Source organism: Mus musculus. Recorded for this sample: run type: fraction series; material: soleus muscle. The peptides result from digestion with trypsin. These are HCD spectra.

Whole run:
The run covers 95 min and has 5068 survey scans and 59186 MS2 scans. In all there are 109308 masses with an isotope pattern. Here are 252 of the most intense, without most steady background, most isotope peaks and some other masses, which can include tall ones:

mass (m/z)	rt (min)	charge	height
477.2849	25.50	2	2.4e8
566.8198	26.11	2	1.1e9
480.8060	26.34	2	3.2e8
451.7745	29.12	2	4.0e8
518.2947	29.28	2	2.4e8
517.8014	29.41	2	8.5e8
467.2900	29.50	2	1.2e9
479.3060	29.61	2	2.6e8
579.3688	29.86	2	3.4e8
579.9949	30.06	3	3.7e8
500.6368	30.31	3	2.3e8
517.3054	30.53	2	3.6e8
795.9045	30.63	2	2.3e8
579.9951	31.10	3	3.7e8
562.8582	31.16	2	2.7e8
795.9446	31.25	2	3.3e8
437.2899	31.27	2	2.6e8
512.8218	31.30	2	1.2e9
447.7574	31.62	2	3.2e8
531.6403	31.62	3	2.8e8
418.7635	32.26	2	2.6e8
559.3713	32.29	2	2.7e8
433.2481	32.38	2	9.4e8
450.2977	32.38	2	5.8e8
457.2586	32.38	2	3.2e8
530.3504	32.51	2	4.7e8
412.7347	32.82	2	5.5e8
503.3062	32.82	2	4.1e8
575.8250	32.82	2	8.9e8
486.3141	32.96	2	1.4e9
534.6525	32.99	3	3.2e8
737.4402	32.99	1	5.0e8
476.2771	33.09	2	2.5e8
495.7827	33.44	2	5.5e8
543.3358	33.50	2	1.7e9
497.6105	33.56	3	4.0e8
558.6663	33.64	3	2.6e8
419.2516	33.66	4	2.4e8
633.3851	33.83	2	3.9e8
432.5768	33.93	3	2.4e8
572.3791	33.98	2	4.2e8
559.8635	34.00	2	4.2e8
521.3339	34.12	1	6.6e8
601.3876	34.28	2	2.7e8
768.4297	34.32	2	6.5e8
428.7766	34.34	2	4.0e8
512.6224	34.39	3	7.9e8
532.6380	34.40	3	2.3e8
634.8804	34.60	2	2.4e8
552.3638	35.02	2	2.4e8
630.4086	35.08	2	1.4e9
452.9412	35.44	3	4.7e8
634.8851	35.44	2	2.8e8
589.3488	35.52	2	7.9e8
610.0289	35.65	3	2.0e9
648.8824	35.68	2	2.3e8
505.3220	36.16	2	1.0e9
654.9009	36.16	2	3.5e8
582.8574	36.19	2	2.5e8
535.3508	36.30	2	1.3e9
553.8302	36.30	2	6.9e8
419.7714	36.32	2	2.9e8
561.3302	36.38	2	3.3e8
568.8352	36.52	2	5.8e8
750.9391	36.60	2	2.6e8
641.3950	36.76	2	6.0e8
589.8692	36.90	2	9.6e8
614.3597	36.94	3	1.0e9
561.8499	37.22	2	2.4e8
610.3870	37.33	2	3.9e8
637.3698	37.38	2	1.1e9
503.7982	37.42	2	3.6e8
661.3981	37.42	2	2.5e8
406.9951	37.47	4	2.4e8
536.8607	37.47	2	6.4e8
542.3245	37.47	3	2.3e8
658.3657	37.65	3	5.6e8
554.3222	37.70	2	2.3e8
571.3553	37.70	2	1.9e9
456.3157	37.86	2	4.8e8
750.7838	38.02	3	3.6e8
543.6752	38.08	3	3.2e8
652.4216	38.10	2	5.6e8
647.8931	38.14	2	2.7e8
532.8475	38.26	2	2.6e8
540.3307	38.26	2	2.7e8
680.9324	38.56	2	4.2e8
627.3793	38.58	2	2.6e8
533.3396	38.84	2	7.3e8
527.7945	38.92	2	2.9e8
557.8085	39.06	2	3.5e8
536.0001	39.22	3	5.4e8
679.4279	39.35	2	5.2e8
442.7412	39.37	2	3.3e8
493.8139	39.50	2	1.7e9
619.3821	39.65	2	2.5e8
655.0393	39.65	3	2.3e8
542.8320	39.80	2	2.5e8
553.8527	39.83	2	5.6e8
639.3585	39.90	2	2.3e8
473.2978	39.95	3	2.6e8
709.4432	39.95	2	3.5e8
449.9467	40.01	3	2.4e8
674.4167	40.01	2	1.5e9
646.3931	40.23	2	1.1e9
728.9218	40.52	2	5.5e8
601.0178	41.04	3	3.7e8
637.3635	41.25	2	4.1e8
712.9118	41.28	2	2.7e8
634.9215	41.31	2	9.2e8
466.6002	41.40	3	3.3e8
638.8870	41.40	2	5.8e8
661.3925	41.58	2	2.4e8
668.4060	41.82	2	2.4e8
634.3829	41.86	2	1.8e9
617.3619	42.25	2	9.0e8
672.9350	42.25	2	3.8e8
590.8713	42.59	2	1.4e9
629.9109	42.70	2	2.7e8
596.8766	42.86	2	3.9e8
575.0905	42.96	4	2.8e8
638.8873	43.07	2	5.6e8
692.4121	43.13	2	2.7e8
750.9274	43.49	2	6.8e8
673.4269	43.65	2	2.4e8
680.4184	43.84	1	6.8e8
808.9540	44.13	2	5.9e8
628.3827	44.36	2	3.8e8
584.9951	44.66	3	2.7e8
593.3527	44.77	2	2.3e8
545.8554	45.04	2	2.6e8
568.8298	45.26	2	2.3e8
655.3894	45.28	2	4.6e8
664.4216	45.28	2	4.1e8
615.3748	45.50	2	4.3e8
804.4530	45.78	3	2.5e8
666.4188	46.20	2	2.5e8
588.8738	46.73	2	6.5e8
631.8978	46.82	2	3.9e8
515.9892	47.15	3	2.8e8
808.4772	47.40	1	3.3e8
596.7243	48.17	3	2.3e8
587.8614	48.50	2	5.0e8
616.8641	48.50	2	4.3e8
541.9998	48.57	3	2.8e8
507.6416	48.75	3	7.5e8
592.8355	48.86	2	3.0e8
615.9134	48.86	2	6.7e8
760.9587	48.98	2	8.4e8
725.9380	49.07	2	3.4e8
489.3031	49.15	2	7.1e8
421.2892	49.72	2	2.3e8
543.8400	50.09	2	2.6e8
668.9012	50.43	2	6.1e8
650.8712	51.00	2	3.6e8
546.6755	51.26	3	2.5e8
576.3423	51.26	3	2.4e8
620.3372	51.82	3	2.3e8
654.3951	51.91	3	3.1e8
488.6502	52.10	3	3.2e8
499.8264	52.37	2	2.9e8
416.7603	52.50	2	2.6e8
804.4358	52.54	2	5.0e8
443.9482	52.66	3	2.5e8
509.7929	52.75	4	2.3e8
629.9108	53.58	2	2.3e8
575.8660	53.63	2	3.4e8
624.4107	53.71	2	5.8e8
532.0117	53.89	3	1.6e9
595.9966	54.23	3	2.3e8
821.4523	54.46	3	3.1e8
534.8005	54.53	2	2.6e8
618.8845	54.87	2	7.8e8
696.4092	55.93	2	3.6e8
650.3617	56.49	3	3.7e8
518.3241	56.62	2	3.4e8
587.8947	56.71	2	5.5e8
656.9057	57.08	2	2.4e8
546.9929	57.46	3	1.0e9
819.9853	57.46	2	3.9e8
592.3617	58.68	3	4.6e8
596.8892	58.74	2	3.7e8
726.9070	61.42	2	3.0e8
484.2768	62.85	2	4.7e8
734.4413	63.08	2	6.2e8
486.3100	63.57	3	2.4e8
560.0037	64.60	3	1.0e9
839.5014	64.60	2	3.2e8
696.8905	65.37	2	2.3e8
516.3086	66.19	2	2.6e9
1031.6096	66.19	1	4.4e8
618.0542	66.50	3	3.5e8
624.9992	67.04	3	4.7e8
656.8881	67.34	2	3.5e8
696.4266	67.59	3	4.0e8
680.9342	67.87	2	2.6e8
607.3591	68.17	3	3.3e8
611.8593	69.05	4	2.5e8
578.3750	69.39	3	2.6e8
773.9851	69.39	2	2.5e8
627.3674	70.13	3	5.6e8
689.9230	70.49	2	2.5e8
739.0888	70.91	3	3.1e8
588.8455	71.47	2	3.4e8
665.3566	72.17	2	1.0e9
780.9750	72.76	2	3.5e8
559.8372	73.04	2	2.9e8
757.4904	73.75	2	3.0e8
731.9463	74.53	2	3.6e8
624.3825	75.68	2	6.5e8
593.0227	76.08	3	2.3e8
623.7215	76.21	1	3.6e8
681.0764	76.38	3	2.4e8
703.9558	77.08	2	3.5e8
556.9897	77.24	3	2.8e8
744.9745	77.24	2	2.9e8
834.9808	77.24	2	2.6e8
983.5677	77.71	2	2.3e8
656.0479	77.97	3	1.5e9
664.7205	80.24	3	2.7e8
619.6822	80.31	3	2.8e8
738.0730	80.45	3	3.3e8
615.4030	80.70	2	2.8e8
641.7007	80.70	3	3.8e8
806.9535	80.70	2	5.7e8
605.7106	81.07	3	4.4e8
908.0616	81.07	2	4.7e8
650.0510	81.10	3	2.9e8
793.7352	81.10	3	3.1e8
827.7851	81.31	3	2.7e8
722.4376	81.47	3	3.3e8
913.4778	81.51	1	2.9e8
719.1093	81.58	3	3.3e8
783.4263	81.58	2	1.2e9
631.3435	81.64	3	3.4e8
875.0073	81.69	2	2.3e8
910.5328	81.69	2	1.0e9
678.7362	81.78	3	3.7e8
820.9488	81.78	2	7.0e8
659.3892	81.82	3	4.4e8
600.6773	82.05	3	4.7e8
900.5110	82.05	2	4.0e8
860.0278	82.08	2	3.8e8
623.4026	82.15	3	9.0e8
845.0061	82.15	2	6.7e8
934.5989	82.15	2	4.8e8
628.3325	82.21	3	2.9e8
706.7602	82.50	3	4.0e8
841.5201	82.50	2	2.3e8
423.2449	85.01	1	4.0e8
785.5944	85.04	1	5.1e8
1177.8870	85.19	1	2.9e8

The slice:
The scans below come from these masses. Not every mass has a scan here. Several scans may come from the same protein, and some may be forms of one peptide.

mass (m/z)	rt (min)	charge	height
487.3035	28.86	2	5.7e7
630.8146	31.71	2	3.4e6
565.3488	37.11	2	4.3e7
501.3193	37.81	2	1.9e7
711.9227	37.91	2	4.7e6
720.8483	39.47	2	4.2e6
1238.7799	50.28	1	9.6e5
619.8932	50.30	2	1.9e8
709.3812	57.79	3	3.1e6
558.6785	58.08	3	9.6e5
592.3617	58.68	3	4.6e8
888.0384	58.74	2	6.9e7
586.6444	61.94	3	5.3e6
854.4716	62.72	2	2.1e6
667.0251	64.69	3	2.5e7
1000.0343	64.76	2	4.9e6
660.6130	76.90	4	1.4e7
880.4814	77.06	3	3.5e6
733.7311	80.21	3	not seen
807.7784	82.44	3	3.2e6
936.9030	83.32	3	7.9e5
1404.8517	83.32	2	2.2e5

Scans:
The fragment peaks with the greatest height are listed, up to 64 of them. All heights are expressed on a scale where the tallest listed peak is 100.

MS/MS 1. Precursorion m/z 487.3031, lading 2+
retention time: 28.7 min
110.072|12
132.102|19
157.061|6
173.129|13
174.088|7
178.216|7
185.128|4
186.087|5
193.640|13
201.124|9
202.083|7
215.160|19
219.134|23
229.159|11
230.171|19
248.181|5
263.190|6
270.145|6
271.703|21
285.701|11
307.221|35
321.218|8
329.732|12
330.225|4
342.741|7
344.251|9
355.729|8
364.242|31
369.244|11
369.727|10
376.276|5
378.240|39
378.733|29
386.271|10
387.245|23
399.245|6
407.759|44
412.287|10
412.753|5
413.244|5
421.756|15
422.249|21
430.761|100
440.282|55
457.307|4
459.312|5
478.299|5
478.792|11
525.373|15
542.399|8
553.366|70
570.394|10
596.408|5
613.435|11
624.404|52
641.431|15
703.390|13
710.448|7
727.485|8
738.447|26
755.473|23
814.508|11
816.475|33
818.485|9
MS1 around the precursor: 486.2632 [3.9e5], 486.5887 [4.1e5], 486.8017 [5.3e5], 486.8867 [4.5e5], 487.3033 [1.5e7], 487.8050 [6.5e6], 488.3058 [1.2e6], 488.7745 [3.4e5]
Likeliest peptide: (tmt)-ARLANSL [75%]; something unlisted [25%]
What each peak is: b3-NH3 at 553.366, b2-NH3 at 440.282, b4-NH3 at 624.404, b5^2 at 378.240, b5-NH3 at 738.447, b5 at 755.473, y2 at 219.134, y1 at 132.102, cleaved tag at 230.171, b6^2 at 421.756, b4 at 641.431, precursor-NH3^2 at 478.792, a4 at 613.435, b3 at 570.394, b5-NH3^2 at 369.727, y2-H2O at 201.124, b4^2 at 321.218, a3 at 542.399, b6-H2O^2 at 412.753, b6-NH3^2 at 413.244, precursor-H2O^2 at 478.299, b2 at 457.307

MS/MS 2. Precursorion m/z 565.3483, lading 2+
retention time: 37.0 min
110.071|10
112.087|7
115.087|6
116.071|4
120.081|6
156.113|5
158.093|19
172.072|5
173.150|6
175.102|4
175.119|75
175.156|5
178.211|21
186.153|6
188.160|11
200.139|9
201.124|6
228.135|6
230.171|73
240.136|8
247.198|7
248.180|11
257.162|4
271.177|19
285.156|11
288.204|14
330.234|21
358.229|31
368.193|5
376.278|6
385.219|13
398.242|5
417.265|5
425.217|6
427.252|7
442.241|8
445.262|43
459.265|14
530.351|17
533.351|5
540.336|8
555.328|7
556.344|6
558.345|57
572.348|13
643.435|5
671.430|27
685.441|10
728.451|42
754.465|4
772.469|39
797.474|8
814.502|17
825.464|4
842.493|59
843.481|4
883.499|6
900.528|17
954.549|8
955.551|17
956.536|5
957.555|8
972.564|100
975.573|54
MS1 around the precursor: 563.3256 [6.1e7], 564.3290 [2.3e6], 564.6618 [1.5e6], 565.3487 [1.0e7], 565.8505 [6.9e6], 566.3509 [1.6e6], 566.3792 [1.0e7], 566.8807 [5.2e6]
Likeliest peptide: (tmt)-QSLLGNIR [99%]
From: ATP synthase F(1) complex subunit alpha, mitochondrial (Atp5f1a, Q03265)
What each peak is: y1 at 175.119, cleaved tag at 230.171, b6 at 842.493, b3 at 558.345, b2 at 445.262, b5 at 728.451, y7 at 772.469, b1 at 358.229, b4 at 671.430, a1 at 330.234, y2-NH3 at 271.177, y1-NH3 at 158.093, a3 at 530.351, a6 at 814.502, y2 at 288.204, y4 at 459.265, y5 at 572.348, y3-NH3 at 385.219, internal LGN at 285.156, y6 at 685.441, internal NI-CO at 200.139, b3-H2O at 540.336, y4-NH3 at 442.241, immonium R-NH3 at 112.087, y5-NH3 at 555.328, b2-H2O at 427.252, precursor-H2O^2 at 556.344, internal SL at 201.124, internal NI at 228.135, a4 at 643.435, internal GN at 172.072, a2 at 417.265, internal LLGN at 398.242, y7-H2O at 754.465, b6-NH3 at 825.464

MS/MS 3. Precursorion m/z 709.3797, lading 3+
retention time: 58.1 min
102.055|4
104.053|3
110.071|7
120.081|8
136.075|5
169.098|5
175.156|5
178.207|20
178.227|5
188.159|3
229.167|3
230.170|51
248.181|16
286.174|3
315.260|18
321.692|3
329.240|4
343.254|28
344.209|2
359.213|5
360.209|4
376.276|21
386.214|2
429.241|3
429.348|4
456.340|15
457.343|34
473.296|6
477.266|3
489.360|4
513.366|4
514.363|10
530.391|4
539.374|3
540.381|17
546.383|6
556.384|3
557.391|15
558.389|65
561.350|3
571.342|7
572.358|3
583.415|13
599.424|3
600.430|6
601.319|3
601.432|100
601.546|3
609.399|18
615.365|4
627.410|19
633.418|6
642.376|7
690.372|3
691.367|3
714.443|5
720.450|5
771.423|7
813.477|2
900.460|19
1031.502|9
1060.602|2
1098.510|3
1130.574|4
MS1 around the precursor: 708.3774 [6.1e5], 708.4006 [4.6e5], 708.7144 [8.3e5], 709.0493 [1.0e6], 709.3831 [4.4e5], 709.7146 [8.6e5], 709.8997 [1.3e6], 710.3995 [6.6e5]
Likeliest peptide: (tmt)-NVQAEEMVEFSSGLK(tmt) [99%]
From: ATP synthase F(1) complex subunit alpha, mitochondrial (Atp5f1a, Q03265)
What each peak is: cleaved tag at 230.170, y1 at 376.276, b6 at 900.460, b7 at 1031.502, immonium F at 120.081, b3 at 571.342, b5 at 771.423, b4 at 642.376, y3 at 546.383, y4 at 633.418, y5 at 720.450, immonium E at 102.055, y2 at 489.360, b8 at 1130.574, immonium M at 104.053, b1 at 344.209

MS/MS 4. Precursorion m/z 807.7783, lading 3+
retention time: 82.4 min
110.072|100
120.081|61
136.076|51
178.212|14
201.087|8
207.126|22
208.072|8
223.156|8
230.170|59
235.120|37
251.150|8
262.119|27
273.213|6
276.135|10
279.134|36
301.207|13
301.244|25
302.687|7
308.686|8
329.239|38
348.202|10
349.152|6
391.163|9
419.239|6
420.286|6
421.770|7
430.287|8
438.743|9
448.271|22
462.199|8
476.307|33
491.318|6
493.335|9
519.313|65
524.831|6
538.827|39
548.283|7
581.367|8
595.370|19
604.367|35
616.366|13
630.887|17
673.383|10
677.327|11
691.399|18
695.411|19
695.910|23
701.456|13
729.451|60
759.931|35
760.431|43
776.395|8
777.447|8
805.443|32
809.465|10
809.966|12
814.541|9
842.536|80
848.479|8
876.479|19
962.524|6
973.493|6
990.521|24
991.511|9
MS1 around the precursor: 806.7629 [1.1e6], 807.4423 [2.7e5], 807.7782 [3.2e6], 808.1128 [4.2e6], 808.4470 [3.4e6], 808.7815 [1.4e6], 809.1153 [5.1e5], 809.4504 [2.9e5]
Likeliest peptide: (tmt)-AFAPILPHLAEEVFQHIPY [99%]
From: Isoleucine--tRNA ligase, mitochondrial (Iars2, Q8BIJ6)
What each peak is: immonium H at 110.072, b6 at 842.536, b3 at 519.313, immonium F at 120.081, b5 at 729.451, cleaved tag at 230.170, immonium Y at 136.076, b12^2 isotope at 760.431, b8^2 at 538.827, internal PH at 235.120, y2 at 279.134, b12^2 at 759.931, b11^2 isotope at 695.910, internal PH-CO at 207.126, b11^2 at 695.411, b9^2 at 595.370, b10^2 at 630.887, a5 at 701.456, b4 at 616.366, b1 at 301.207, b13^2 isotope at 809.966, internal PHLAEE at 677.327, internal FQ at 276.135, internal LPH at 348.202, b13^2 at 809.465, a6 at 814.541, internal HL-CO at 223.156, internal HL at 251.150, internal AE at 201.087, internal PHLAE at 548.283, a3 at 491.318, internal PHLA at 419.239, a2 at 420.286, a1 at 273.213

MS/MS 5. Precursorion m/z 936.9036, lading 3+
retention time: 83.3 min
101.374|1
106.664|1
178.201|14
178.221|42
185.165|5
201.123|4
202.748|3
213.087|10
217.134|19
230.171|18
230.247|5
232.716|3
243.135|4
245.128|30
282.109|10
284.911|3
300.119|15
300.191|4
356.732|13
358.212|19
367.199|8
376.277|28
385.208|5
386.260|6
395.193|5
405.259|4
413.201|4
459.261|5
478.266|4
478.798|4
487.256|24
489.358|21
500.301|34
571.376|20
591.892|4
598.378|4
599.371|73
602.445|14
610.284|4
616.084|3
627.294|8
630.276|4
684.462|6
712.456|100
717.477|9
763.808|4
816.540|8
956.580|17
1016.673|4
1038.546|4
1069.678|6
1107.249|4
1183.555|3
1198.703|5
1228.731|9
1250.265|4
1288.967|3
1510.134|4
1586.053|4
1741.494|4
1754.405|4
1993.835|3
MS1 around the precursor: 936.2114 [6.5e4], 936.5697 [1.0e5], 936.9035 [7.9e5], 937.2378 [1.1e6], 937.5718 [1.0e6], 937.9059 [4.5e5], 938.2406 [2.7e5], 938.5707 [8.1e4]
Likeliest peptide: (tmt)-GVNVIPFLEVIGLPDSIVDILK(tmt) [99%]
From: Protein FAM210A (Fam210a, Q8BGY7)
What each peak is: b5 at 712.456, b4 at 599.371, b3 at 500.301, internal PF at 245.128, y1 at 376.277, internal PFLE at 487.256, y2 at 489.358, a4 at 571.376, internal IPF at 358.212, internal PF-CO at 217.134, cleaved tag at 230.171, b7 at 956.580, internal PDS at 300.119, y3 at 602.445, internal PDS-H2O at 282.109, internal PD at 213.087, y4 at 717.477, y9 at 1228.731, y5 at 816.540, internal PDSIVD at 627.294, b2 at 386.260, a5 at 684.462, b8 at 1069.678, b9 at 1198.703, internal SI at 201.123, internal LE at 243.135, internal LPDS at 413.201, internal SIV at 300.191

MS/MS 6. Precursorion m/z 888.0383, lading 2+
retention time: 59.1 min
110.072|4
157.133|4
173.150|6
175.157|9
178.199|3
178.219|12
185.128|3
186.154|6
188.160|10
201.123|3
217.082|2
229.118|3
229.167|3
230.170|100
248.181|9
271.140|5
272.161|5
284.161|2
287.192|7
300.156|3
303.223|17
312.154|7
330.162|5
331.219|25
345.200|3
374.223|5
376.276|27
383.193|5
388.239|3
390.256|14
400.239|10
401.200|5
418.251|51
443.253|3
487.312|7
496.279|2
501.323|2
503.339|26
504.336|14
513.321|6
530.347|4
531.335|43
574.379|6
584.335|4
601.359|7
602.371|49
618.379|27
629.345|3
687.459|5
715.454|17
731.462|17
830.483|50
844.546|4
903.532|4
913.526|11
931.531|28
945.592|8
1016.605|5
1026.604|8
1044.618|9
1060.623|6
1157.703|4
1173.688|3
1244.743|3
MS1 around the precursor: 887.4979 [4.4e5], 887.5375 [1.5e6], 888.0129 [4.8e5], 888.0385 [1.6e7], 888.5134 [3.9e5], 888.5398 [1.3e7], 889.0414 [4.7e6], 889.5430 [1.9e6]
Likeliest peptide: (tmt)-TSIAIDTIINQK(tmt) [99%]
From: ATP synthase F(1) complex subunit alpha, mitochondrial (Atp5f1a, Q03265)
What each peak is: cleaved tag at 230.170, b2 at 418.251, b6 at 830.483, b4 at 602.371, b3 at 531.335, b7 at 931.531, y3 at 618.379, y1 at 376.276, a3 at 503.339, b1 at 331.219, y4 at 731.462, b5 at 715.454, a1 at 303.223, a2 at 390.256, y2 at 504.336, b7-H2O at 913.526, b2-H2O at 400.239, b8 at 1044.618, y6 at 945.592, b8-H2O at 1026.604, y2-NH3 at 487.312, y7 at 1060.623, b3-H2O at 513.321, a4 at 574.379, internal SIA at 272.161, a5 at 687.459, y5 at 844.546, b9 at 1157.703, a7 at 903.532, internal IA-CO at 157.133, y9 at 1244.743, internal SI at 201.123, internal IDTI at 443.253, internal AID at 300.156, internal ID at 229.118, internal IA at 185.128, internal DT at 217.082

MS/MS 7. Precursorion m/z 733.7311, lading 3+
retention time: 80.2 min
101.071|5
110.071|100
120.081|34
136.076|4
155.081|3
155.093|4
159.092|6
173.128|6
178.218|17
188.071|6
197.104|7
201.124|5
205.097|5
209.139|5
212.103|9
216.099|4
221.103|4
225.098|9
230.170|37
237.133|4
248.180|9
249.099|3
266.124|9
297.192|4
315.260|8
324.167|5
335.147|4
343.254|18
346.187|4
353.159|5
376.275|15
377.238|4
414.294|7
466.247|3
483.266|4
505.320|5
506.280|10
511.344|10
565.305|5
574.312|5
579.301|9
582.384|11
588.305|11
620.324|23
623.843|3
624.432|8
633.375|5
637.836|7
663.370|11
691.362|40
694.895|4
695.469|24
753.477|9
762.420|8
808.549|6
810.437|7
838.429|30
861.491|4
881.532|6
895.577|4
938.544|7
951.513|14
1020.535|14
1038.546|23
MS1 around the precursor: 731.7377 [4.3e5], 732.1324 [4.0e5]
Likeliest peptide: (tmt)-FENAFLSHVISQHQSLL [99%]
From: ATP synthase F(1) complex subunit alpha, mitochondrial (Atp5f1a, Q03265)
What each peak is: immonium H at 110.071, b4 at 691.362, cleaved tag at 230.170, immonium F at 120.081, b5 at 838.429, b7 at 1038.546, b3 at 620.324, b7-H2O at 1020.535, b6 at 951.513, a4 at 663.370, b8^2 at 588.305, b2 at 506.280, internal SH at 225.098, internal QH at 266.124, b8-H2O^2 at 579.301, internal SH-CO at 197.104, b9^2 at 637.836, a5 at 810.437, internal LS-CO at 173.128, internal HV-CO at 209.139, internal LS at 201.124, internal SHV at 324.167, y15^3 at 565.305, internal SQH at 353.159, immonium Q at 101.071, internal SQH-H2O at 335.147, internal HV at 237.133, internal SQ at 216.099, b1 at 377.238

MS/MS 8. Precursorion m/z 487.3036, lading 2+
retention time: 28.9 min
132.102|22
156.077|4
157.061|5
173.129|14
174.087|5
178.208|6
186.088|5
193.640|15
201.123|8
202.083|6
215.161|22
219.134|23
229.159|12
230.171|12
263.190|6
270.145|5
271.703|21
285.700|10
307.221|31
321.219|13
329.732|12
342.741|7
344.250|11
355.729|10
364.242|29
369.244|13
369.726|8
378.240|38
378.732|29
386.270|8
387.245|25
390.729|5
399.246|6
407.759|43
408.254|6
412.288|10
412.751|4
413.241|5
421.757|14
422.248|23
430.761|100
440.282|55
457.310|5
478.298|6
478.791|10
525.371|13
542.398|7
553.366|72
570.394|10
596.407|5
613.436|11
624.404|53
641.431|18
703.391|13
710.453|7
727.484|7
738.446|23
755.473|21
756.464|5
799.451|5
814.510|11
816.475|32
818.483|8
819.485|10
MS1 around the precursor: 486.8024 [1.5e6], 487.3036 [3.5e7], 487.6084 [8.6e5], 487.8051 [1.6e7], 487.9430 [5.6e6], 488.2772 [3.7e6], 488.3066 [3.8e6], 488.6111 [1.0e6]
Likeliest peptide: (tmt)-ARLANSL [65%]; (tmt)-ARLASNL [10%]; something unlisted [25%]
Two adjacent residues could be the other way round.
What each peak is for the leading candidate: b3-NH3 at 553.366, b2-NH3 at 440.282, b4-NH3 at 624.404, b5^2 at 378.240, b5-NH3 at 738.446, y2 at 219.134, y1 at 132.102, b5 at 755.473, b4 at 641.431, b6^2 at 421.757, b4^2 at 321.219, cleaved tag at 230.171, a4 at 613.436, precursor-NH3^2 at 478.791, b3 at 570.394, b5-NH3^2 at 369.726, y2-H2O at 201.123, a5 at 727.484, a3 at 542.398, precursor-H2O^2 at 478.298, b2 at 457.310, b6-NH3^2 at 413.241, b6-H2O^2 at 412.751

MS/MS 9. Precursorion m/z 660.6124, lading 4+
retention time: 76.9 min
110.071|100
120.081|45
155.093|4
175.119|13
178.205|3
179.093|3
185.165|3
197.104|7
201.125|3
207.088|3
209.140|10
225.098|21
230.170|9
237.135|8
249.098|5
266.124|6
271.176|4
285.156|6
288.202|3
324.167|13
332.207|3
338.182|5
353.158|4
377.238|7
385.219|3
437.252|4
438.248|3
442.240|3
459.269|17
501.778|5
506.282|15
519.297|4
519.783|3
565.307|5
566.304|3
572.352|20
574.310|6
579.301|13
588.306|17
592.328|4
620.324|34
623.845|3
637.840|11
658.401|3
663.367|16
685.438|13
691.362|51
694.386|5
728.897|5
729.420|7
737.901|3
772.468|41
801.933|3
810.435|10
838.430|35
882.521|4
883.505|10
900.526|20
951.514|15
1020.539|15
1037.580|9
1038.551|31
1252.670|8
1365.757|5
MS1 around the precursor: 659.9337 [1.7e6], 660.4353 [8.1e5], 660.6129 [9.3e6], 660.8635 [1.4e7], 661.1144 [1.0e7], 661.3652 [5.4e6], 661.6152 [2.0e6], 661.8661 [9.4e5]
Relative to scan 7, the neutral mass is about 440.25 Da heavier. The peaks in common include scan 7's b2, b3, b4, b5, b6, b7, b8^2 and b9^2.
Likeliest peptide: (tmt)-FENAFLSHVISQHQSLLGNIR [99%]
From: ATP synthase F(1) complex subunit alpha, mitochondrial (Atp5f1a, Q03265)
What each peak is: immonium H at 110.071, b4 at 691.362, immonium F at 120.081, y7 at 772.468, b5 at 838.430, b3 at 620.324, b7 at 1038.551, internal SH at 225.098, y8 at 900.526, y5 at 572.352, y4 at 459.269, b8^2 at 588.306, a4 at 663.367, b2 at 506.282, b6 at 951.514, b7-H2O at 1020.539, y1 at 175.119, b8-H2O^2 at 579.301, internal SHV at 324.167, y6 at 685.438, b9^2 at 637.840, y8-NH3 at 883.505, a5 at 810.435, internal HV-CO at 209.140, cleaved tag at 230.170, y9 at 1037.580, y11 at 1252.670, internal HV at 237.135, internal SH-CO at 197.104, b1 at 377.238, internal QH at 266.124, internal LGN at 285.156, b11-H2O^2 at 728.897, y12 at 1365.757, internal LSH at 338.182, b10^2 at 694.386, internal SQH at 353.158, y9^2 at 519.297, a3 at 592.328, internal LSHV at 437.252, y2-NH3 at 271.176, y8-H2O at 882.521, y3-NH3 at 385.219, internal LS at 201.125, y2 at 288.202, b11^2 at 737.901, y4-NH3 at 442.240, internal SH-H2O at 207.088, b12^2 at 801.933

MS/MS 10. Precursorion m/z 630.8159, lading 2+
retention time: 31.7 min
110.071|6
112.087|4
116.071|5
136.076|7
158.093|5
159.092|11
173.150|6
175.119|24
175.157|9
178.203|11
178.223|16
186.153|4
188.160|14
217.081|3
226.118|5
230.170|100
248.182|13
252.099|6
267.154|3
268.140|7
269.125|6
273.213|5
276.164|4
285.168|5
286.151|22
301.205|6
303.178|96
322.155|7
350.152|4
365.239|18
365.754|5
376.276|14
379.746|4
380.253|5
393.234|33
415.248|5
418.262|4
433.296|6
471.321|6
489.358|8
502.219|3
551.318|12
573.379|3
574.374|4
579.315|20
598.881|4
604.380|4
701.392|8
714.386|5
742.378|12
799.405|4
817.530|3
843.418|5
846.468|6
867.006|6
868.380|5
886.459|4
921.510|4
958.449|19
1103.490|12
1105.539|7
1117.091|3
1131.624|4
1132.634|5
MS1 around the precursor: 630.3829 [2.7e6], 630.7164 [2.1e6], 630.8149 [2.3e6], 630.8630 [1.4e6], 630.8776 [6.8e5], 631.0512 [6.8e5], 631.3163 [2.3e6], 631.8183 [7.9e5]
Likeliest peptide: (tmt)-YWYTDQR [99%]
From: Asparagine--tRNA ligase, cytoplasmic (Nars1, Q8BP47)
What each peak is: cleaved tag at 230.170, y2 at 303.178, b1 at 393.234, y1 at 175.119, y2-NH3 at 286.151, b2 at 579.315, b5 at 958.449, a1 at 365.239, a2 at 551.318, b3 at 742.378, immonium W at 159.092, immonium Y at 136.076, internal WY-CO at 322.155, y2-H2O at 285.168, a3 at 714.386, b4 at 843.418, y1-NH3 at 158.093, immonium R-NH3 at 112.087, internal WY at 350.152, internal TD at 217.081, y4-NH3 at 502.219

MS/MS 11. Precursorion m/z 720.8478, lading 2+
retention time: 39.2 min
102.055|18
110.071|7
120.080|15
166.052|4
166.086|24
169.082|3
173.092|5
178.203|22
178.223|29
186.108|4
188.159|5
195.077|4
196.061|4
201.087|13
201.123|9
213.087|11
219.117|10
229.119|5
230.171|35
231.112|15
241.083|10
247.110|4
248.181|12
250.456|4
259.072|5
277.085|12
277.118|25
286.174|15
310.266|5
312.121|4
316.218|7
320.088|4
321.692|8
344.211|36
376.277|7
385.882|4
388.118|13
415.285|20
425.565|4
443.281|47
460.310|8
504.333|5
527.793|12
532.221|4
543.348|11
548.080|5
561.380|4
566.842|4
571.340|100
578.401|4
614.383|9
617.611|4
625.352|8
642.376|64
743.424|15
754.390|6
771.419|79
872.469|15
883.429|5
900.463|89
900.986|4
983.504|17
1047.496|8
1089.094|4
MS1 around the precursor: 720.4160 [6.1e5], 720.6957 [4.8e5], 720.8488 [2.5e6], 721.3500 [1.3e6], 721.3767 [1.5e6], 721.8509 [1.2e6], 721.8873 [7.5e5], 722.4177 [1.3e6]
Compared with scan 3, this peptide measures about 685.44 Da lighter. Recurring here: that scan's b1, b3, b4, b5 and b6.
Likeliest peptide: (tmt)-NVQAEEM(ox)VEF [99%]
From: ATP synthase F(1) complex subunit alpha, mitochondrial (Atp5f1a, Q03265)
What each peak is: b3 at 571.340, b6 at 900.463, b5 at 771.419, b4 at 642.376, b2 at 443.281, b1 at 344.211, cleaved tag at 230.171, y2-H2O at 277.118, y1 at 166.086, a2 at 415.285, immonium E at 102.055, b7-CH4SO at 983.504, a6 at 872.469, immonium F at 120.080, a5 at 743.424, internal AE at 201.087, internal EM(ox) at 277.085, a3 at 543.348, internal M(ox)V-CO at 219.117, internal VE-CO at 201.123, a4 at 614.383, b7 at 1047.496, b4-NH3 at 625.352, a1 at 316.218, b5-NH3 at 754.390, internal VE at 229.119, internal AE-CO at 173.092, b6-NH3 at 883.429, internal M(ox)V at 247.110

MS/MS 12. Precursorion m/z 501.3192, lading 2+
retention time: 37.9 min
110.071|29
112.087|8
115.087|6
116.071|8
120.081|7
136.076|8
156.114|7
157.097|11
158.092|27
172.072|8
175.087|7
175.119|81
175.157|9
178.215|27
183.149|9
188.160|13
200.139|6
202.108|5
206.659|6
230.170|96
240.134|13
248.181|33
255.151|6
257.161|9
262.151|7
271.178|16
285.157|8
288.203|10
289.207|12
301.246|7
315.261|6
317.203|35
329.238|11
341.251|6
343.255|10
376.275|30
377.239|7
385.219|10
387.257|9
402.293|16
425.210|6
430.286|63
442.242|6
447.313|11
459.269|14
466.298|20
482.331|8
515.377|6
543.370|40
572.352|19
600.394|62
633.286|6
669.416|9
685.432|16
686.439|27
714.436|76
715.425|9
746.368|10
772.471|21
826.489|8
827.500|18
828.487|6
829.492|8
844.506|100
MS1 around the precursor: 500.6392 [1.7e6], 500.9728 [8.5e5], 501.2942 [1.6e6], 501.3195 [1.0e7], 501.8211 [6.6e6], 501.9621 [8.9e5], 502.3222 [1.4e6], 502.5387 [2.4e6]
Compared with scan 2, this peptide measures about 128.06 Da lighter. Shared peaks include scan 2's y1, y2, y4, y5 and y6. Moved by the same mass: scan 2's b2 to 317.203 (b1 here), b3 to 430.286 (b2 here), b4 to 543.370 (b3 here), b5 to 600.394 (b4 here), b6 to 714.436 (b5 here).
Likeliest peptide: (tmt)-SLLGNIR [99%]
From: ATP synthase F(1) complex subunit alpha, mitochondrial (Atp5f1a, Q03265)
What each peak is: cleaved tag at 230.170, y1 at 175.119, b5 at 714.436, b2 at 430.286, b4 at 600.394, b3 at 543.370, b1 at 317.203, a5 at 686.439, y1-NH3 at 158.092, y5 at 572.352, a2 at 402.293, y2-NH3 at 271.178, y6 at 685.432, y4 at 459.269, a1 at 289.207, y3-NH3 at 385.219, y2 at 288.203, internal GN at 172.072, immonium R-NH3 at 112.087, internal LGN at 285.157, y4-NH3 at 442.242, a3 at 515.377

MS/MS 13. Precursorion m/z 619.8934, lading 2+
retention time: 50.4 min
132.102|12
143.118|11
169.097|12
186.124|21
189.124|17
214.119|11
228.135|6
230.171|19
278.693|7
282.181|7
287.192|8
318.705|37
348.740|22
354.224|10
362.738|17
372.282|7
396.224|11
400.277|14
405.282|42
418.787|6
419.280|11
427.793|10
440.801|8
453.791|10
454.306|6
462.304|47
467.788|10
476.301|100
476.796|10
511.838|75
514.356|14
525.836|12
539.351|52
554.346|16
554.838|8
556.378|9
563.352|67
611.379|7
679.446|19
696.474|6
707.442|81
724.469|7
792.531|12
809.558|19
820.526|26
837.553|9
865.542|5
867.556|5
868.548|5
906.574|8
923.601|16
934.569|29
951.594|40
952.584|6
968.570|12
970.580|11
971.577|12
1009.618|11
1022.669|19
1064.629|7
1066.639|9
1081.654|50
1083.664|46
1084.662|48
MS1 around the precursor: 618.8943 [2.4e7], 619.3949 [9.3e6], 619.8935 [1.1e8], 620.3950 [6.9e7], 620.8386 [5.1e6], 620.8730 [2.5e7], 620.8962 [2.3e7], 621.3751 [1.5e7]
Likeliest peptide: (tmt)-GIRPAINVGL [99%]
From: ATP synthase F(1) complex subunit alpha, mitochondrial (Atp5f1a, Q03265)
What each peak is: b7^2 at 476.301, b5-NH3 at 707.442, b3-NH3 at 539.351, b7 at 951.594, b7-NH3 at 934.569, b6-NH3 at 820.526, cleaved tag at 230.171, a6 at 809.558, b5^2 at 362.738, y2 at 189.124, b9^2 at 554.346, a7 at 923.601, b2 at 400.277, y1 at 132.102, b8^2 at 525.836, internal PAIN at 396.224, b6^2 at 419.280, b7-NH3^2 at 467.788, b5-NH3^2 at 354.224, b3 at 556.378, b6 at 837.553, b1 at 287.192, b5 at 724.469, precursor-NH3^2 at 611.379, a2 at 372.282, internal PAI at 282.181, a5 at 696.474

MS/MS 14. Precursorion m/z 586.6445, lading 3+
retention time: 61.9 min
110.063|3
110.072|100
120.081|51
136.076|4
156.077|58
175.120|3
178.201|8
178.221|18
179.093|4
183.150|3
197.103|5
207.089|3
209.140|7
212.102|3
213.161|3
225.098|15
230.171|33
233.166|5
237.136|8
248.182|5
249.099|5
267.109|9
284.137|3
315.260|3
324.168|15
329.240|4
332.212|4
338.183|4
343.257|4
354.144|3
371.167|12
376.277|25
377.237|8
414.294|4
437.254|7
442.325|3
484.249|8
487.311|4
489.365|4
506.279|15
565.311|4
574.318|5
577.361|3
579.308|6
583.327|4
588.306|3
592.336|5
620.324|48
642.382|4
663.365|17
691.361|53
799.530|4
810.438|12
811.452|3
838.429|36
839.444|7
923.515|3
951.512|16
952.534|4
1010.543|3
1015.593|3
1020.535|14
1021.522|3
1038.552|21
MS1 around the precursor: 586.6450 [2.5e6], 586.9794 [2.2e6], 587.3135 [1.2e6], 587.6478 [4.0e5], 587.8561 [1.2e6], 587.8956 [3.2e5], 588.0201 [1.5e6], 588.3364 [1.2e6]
Compared with scan 7, this peptide measures about 441.26 Da lighter. Recurring here: scan 7's b1, b2, b3, b4, b5, b6, b7 and b8^2.
Likeliest peptide: (tmt)-FENAFLSHVISQH [99%]
From: ATP synthase F(1) complex subunit alpha, mitochondrial (Atp5f1a, Q03265)
What each peak is: immonium H at 110.072, y1 at 156.077, b4 at 691.361, immonium F at 120.081, b3 at 620.324, b5 at 838.429, cleaved tag at 230.171, b7 at 1038.552, a4 at 663.365, b6 at 951.512, internal SHV at 324.168, internal SH at 225.098, b2 at 506.279, b7-H2O at 1020.535, a5 at 810.438, y3 at 371.167, y2-NH3 at 267.109, y4 at 484.249, b1 at 377.237, internal HV at 237.136, internal LSHV at 437.254, internal HV-CO at 209.140, b8-H2O^2 at 579.308, internal SH-CO at 197.103, a3 at 592.336, internal LSH at 338.183, y5-H2O at 565.311, y5 at 583.327, internal VI at 213.161, internal SH-H2O at 207.089, b7-NH3 at 1021.522, y3-NH3 at 354.144, b8^2 at 588.306, a6 at 923.515, y2 at 284.137

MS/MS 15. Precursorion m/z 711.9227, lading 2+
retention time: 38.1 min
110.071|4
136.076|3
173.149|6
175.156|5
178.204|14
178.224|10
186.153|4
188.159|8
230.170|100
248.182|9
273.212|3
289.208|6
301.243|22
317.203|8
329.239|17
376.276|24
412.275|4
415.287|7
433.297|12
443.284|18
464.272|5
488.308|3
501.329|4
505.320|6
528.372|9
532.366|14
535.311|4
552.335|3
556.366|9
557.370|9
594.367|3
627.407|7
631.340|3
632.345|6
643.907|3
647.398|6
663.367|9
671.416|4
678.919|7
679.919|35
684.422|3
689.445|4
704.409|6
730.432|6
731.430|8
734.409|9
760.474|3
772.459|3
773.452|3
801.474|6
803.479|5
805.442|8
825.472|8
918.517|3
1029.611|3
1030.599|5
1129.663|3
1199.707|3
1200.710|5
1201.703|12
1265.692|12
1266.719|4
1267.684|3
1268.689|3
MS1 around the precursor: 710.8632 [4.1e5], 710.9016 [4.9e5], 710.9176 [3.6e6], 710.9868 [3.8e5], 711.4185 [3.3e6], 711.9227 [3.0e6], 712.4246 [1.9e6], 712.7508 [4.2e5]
Likeliest peptide: (tmt)-SFAQAAIEK(tmt) [99%]
From: Isoleucine--tRNA ligase, mitochondrial (Iars2, Q8BIJ6)
What each peak is: cleaved tag at 230.170, y1 at 376.276, b4 at 663.367, b5 at 734.409, b1 at 317.203, b6 at 805.442, a1 at 289.208, y2 at 505.320, b2 at 464.272, b3 at 535.311, y4 at 689.445, y5 at 760.474
Apparently also in the isolation window: (tmt)-VNLAM(ox)DVGK(tmt) (2+, m/z 710.92): y2 at 433.297, b2 at 443.284, y3 at 532.366, b3 at 556.366, b4 at 627.407, y4 at 647.398

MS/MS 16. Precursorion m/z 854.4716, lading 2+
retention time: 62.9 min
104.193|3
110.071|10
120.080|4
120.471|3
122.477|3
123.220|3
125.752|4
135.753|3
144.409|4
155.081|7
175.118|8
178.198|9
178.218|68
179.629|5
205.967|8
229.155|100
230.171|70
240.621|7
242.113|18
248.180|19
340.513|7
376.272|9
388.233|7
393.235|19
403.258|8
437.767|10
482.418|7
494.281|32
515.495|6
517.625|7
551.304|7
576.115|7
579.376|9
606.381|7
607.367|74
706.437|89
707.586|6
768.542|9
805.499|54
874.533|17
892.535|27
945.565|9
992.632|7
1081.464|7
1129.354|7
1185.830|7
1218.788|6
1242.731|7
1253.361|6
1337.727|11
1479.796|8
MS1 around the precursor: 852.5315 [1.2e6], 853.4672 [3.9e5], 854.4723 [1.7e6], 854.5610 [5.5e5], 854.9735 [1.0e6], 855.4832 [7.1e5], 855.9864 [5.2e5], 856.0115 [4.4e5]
Likeliest peptide: (tmt)-YTIVVSATASDAAPL [99%]
From: ATP synthase F(1) complex subunit alpha, mitochondrial (Atp5f1a, Q03265)
What each peak is: y2 at 229.155, b4 at 706.437, b3 at 607.367, cleaved tag at 230.171, b5 at 805.499, b2 at 494.281, b6 at 892.535, b1 at 393.235, b6-H2O at 874.533, b11 at 1337.727, a3 at 579.376, b7-H2O at 945.565, b13 at 1479.796

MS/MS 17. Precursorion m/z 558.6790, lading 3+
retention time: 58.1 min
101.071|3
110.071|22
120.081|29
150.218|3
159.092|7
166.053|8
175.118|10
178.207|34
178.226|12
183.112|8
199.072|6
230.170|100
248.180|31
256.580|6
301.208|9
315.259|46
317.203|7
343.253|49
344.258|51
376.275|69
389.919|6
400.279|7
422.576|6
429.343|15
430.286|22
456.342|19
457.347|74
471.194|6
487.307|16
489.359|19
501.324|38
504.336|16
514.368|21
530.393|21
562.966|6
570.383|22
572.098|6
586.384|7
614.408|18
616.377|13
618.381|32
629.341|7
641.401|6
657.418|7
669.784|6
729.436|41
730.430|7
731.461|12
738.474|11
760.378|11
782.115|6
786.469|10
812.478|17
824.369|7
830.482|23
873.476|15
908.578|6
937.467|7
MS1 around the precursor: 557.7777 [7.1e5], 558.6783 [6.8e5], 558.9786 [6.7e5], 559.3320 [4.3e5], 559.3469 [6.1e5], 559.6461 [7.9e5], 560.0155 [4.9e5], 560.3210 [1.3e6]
Relative to scan 6, the neutral mass is about 101.05 Da lighter. The peaks in common include that scan's y1, y2, y3 and y4. Moved by the same mass: scan 6's b2 to 317.203 (b1 here), b3 to 430.286 (b2 here), b4 to 501.324 (b3 here), b5 to 614.408 (b4 here), b6 to 729.436 (b5 here).
Likeliest peptide: (tmt)-SIAIDTIINQK(tmt) [99%]
From: ATP synthase F(1) complex subunit alpha, mitochondrial (Atp5f1a, Q03265)
What each peak is: cleaved tag at 230.170, y1 at 376.275, b5 at 729.436, b3 at 501.324, y3 at 618.381, b6 at 830.482, b2 at 430.286, b4 at 614.408, b6-H2O at 812.478, y2 at 504.336, y2-NH3 at 487.307, y4 at 731.461, b1 at 317.203, immonium Q at 101.071

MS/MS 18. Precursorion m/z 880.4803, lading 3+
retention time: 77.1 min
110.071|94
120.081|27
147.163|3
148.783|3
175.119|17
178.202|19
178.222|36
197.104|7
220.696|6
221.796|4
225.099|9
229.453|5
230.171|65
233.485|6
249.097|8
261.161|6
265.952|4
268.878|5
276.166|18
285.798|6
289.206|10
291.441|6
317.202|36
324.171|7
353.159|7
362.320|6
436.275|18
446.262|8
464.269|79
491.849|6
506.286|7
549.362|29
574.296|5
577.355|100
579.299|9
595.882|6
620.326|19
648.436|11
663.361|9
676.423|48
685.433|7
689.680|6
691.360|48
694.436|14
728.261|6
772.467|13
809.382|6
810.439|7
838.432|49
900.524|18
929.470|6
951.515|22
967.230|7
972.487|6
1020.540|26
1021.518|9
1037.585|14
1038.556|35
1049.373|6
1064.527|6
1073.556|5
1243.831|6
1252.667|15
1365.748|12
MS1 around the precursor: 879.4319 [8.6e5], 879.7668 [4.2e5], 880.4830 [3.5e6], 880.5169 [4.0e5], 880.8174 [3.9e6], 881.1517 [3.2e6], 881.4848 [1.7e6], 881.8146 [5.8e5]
The same neutral mass as scan 9, at another charge and at about the same time. The peaks in common include scan 9's b7, y1, y6, y7, y8, y9, y11 and y12.
Likeliest peptide: (tmt)-FENAFLSHVISQHQSLLGNIR [99%]
From: ATP synthase F(1) complex subunit alpha, mitochondrial (Atp5f1a, Q03265)
What each peak is: immonium H at 110.071, cleaved tag at 230.171, b5 at 838.432, b4 at 691.360, b7 at 1038.556, immonium F at 120.081, b7-H2O at 1020.540, b6 at 951.515, b3 at 620.326, y8 at 900.524, y1 at 175.119, y11 at 1252.667, y9 at 1037.585, y7 at 772.467, y12 at 1365.748, b8-H2O^2 at 579.299, b7-NH3 at 1021.518, internal SQH at 353.159, y6 at 685.433, b2 at 506.286, a5 at 810.439

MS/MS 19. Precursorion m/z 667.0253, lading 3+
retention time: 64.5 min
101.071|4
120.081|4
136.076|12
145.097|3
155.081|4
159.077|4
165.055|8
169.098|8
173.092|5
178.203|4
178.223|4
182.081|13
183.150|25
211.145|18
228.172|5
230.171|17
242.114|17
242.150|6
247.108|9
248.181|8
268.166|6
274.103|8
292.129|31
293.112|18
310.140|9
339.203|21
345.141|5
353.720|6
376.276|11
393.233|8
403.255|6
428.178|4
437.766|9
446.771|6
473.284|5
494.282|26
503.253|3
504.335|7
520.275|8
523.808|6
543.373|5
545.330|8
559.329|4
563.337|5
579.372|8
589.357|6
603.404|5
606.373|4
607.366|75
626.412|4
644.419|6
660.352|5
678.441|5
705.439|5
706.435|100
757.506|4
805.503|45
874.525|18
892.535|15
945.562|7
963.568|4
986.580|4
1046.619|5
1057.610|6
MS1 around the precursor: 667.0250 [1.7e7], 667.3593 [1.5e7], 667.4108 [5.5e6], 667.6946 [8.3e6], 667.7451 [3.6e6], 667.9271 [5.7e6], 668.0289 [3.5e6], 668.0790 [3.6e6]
Relative to scan 16, this peptide measures about 291.13 Da heavier. Shared peaks include scan 16's b1, b2, b3, b4, b5 and b6. Shifted by that mass: scan 16's y2 to 520.275 (y4 here).
Likeliest peptide: (tmt)-YTIVVSATASDAAPLQY [99%]
From: ATP synthase F(1) complex subunit alpha, mitochondrial (Atp5f1a, Q03265)
What each peak is: b4 at 706.435, b3 at 607.366, b5 at 805.503, y2-H2O at 292.129, b2 at 494.282, internal PL-CO at 183.150, internal PLQ at 339.203, internal PL at 211.145, y2-NH3 at 293.112, b6-H2O at 874.525, cleaved tag at 230.171, b6 at 892.535, y1 at 182.081, immonium Y at 136.076, y2 at 310.140, internal ASD at 274.103, b1 at 393.233, a3 at 579.372, internal AP at 169.098, y4 at 520.275, b7-H2O at 945.562, b3-H2O at 589.357, internal LQ at 242.150, internal AT at 173.092, a4 at 678.441, b8-H2O at 1046.619, internal ASDA at 345.141, internal SA at 159.077, b7 at 963.568, immonium Q at 101.071, internal AT-H2O at 155.081, internal AT-CO at 145.097, y4-NH3 at 503.253

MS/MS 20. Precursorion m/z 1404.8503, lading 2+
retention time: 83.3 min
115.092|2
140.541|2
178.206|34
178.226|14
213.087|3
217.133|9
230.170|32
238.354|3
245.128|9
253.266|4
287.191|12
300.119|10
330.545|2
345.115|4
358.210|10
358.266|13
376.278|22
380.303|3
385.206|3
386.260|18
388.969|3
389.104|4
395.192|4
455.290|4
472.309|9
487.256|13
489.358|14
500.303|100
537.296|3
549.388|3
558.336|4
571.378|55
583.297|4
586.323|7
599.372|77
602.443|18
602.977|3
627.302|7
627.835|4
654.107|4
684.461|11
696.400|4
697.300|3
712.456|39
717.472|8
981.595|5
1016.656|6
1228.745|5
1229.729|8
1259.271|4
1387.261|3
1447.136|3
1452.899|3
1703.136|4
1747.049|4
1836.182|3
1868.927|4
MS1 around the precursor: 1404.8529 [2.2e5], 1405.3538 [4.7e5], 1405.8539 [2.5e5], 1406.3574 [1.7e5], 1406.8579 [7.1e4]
The same neutral mass as scan 5, at another charge and at about the same time. Shared peaks include that scan's b3, b4, b5, y1, y2, y3, y4 and y9.
Likeliest peptide: (tmt)-GVNVIPFLEVIGLPDSIVDILK(tmt) [99%]
From: Protein FAM210A (Fam210a, Q8BGY7)
What each peak is: b3 at 500.303, b4 at 599.372, a4 at 571.378, b5 at 712.456, cleaved tag at 230.170, y1 at 376.278, b2 at 386.260, y3 at 602.443, y2 at 489.358, a2 at 358.266, internal PFLE at 487.256, b1 at 287.191, a5 at 684.461, internal IPF at 358.210, internal PDS at 300.119, internal PF at 245.128, a3 at 472.309, internal PF-CO at 217.133, y4 at 717.472, internal PDSIVD at 627.302, internal PFLEV at 586.323, y7 at 1016.656, y9 at 1228.745, internal LEVI at 455.290, internal PD at 213.087

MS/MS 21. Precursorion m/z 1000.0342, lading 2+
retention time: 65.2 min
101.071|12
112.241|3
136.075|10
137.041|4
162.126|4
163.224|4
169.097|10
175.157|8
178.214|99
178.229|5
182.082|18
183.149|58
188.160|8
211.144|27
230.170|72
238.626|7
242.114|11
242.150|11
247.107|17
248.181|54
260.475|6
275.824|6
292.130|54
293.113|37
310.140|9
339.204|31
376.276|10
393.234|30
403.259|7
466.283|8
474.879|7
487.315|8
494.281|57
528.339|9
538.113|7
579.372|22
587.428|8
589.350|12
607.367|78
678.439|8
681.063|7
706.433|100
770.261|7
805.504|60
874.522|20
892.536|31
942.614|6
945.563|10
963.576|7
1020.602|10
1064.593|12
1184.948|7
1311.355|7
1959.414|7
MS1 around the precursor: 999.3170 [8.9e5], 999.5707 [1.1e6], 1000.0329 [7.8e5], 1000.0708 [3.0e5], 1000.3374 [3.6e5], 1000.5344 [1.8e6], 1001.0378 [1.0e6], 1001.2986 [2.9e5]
The same neutral mass as scan 19, in a different charge state. Recurring here: scan 19's b2, b3, b4, b5, b6, b7, y1 and y2.
Likeliest peptide: (tmt)-YTIVVSATASDAAPLQY [99%]
From: ATP synthase F(1) complex subunit alpha, mitochondrial (Atp5f1a, Q03265)
What each peak is: b4 at 706.433, b3 at 607.367, cleaved tag at 230.170, b5 at 805.504, internal PL-CO at 183.149, b2 at 494.281, y2-H2O at 292.130, y2-NH3 at 293.113, internal PLQ at 339.204, b6 at 892.536, b1 at 393.234, internal PL at 211.144, a3 at 579.372, b6-H2O at 874.522, y1 at 182.082, immonium Q at 101.071, b3-H2O at 589.350, internal LQ at 242.150, b7-H2O at 945.563, internal AP at 169.097, immonium Y at 136.075, y2 at 310.140, a4 at 678.439, a2 at 466.283, b7 at 963.576

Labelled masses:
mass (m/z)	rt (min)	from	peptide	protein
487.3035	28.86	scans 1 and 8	(tmt)-ARLANSL (uncertain)	-
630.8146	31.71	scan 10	(tmt)-YWYTDQR	Nars1
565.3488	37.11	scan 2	(tmt)-QSLLGNIR	Atp5f1a
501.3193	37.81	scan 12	(tmt)-SLLGNIR	Atp5f1a
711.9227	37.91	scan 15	(tmt)-SFAQAAIEK(tmt)	Iars2
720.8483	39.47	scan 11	(tmt)-NVQAEEM(ox)VEF	Atp5f1a
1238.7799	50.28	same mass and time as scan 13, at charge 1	(tmt)-GIRPAINVGL	Atp5f1a
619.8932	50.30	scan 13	(tmt)-GIRPAINVGL	Atp5f1a
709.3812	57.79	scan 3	(tmt)-NVQAEEMVEFSSGLK(tmt)	Atp5f1a
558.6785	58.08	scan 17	(tmt)-SIAIDTIINQK(tmt)	Atp5f1a
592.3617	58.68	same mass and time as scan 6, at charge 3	(tmt)-TSIAIDTIINQK(tmt)	Atp5f1a
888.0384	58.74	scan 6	(tmt)-TSIAIDTIINQK(tmt)	Atp5f1a
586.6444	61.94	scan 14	(tmt)-FENAFLSHVISQH	Atp5f1a
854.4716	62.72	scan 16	(tmt)-YTIVVSATASDAAPL	Atp5f1a
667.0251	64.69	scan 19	(tmt)-YTIVVSATASDAAPLQY	Atp5f1a
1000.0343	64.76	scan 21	(tmt)-YTIVVSATASDAAPLQY	Atp5f1a
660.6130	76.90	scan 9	(tmt)-FENAFLSHVISQHQSLLGNIR	Atp5f1a
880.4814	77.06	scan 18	(tmt)-FENAFLSHVISQHQSLLGNIR	Atp5f1a
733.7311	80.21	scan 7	(tmt)-FENAFLSHVISQHQSLL	Atp5f1a
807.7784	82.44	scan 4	(tmt)-AFAPILPHLAEEVFQHIPY	Iars2
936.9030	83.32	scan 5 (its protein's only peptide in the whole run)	(tmt)-GVNVIPFLEVIGLPDSIVDILK(tmt)	Fam210a (rests on one peptide)
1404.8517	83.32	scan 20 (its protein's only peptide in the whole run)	(tmt)-GVNVIPFLEVIGLPDSIVDILK(tmt)	Fam210a (rests on one peptide)

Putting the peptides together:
- Scans 2, 3, 6, 7, 9, 11, 12, 13, 14, 16, 17, 18, 19 and 21: 12 peptides of ATP synthase F(1) complex subunit alpha, mitochondrial (Atp5f1a, Q03265). These scans cover residues 89-103, 219-230, 271-287, 403-412 and 507-527 of its 553 residues.
- Scans 4 and 15: 2 peptides of Isoleucine--tRNA ligase, mitochondrial (Iars2, Q8BIJ6). These scans cover residues 186-194 and 833-851 of its 1012 residues.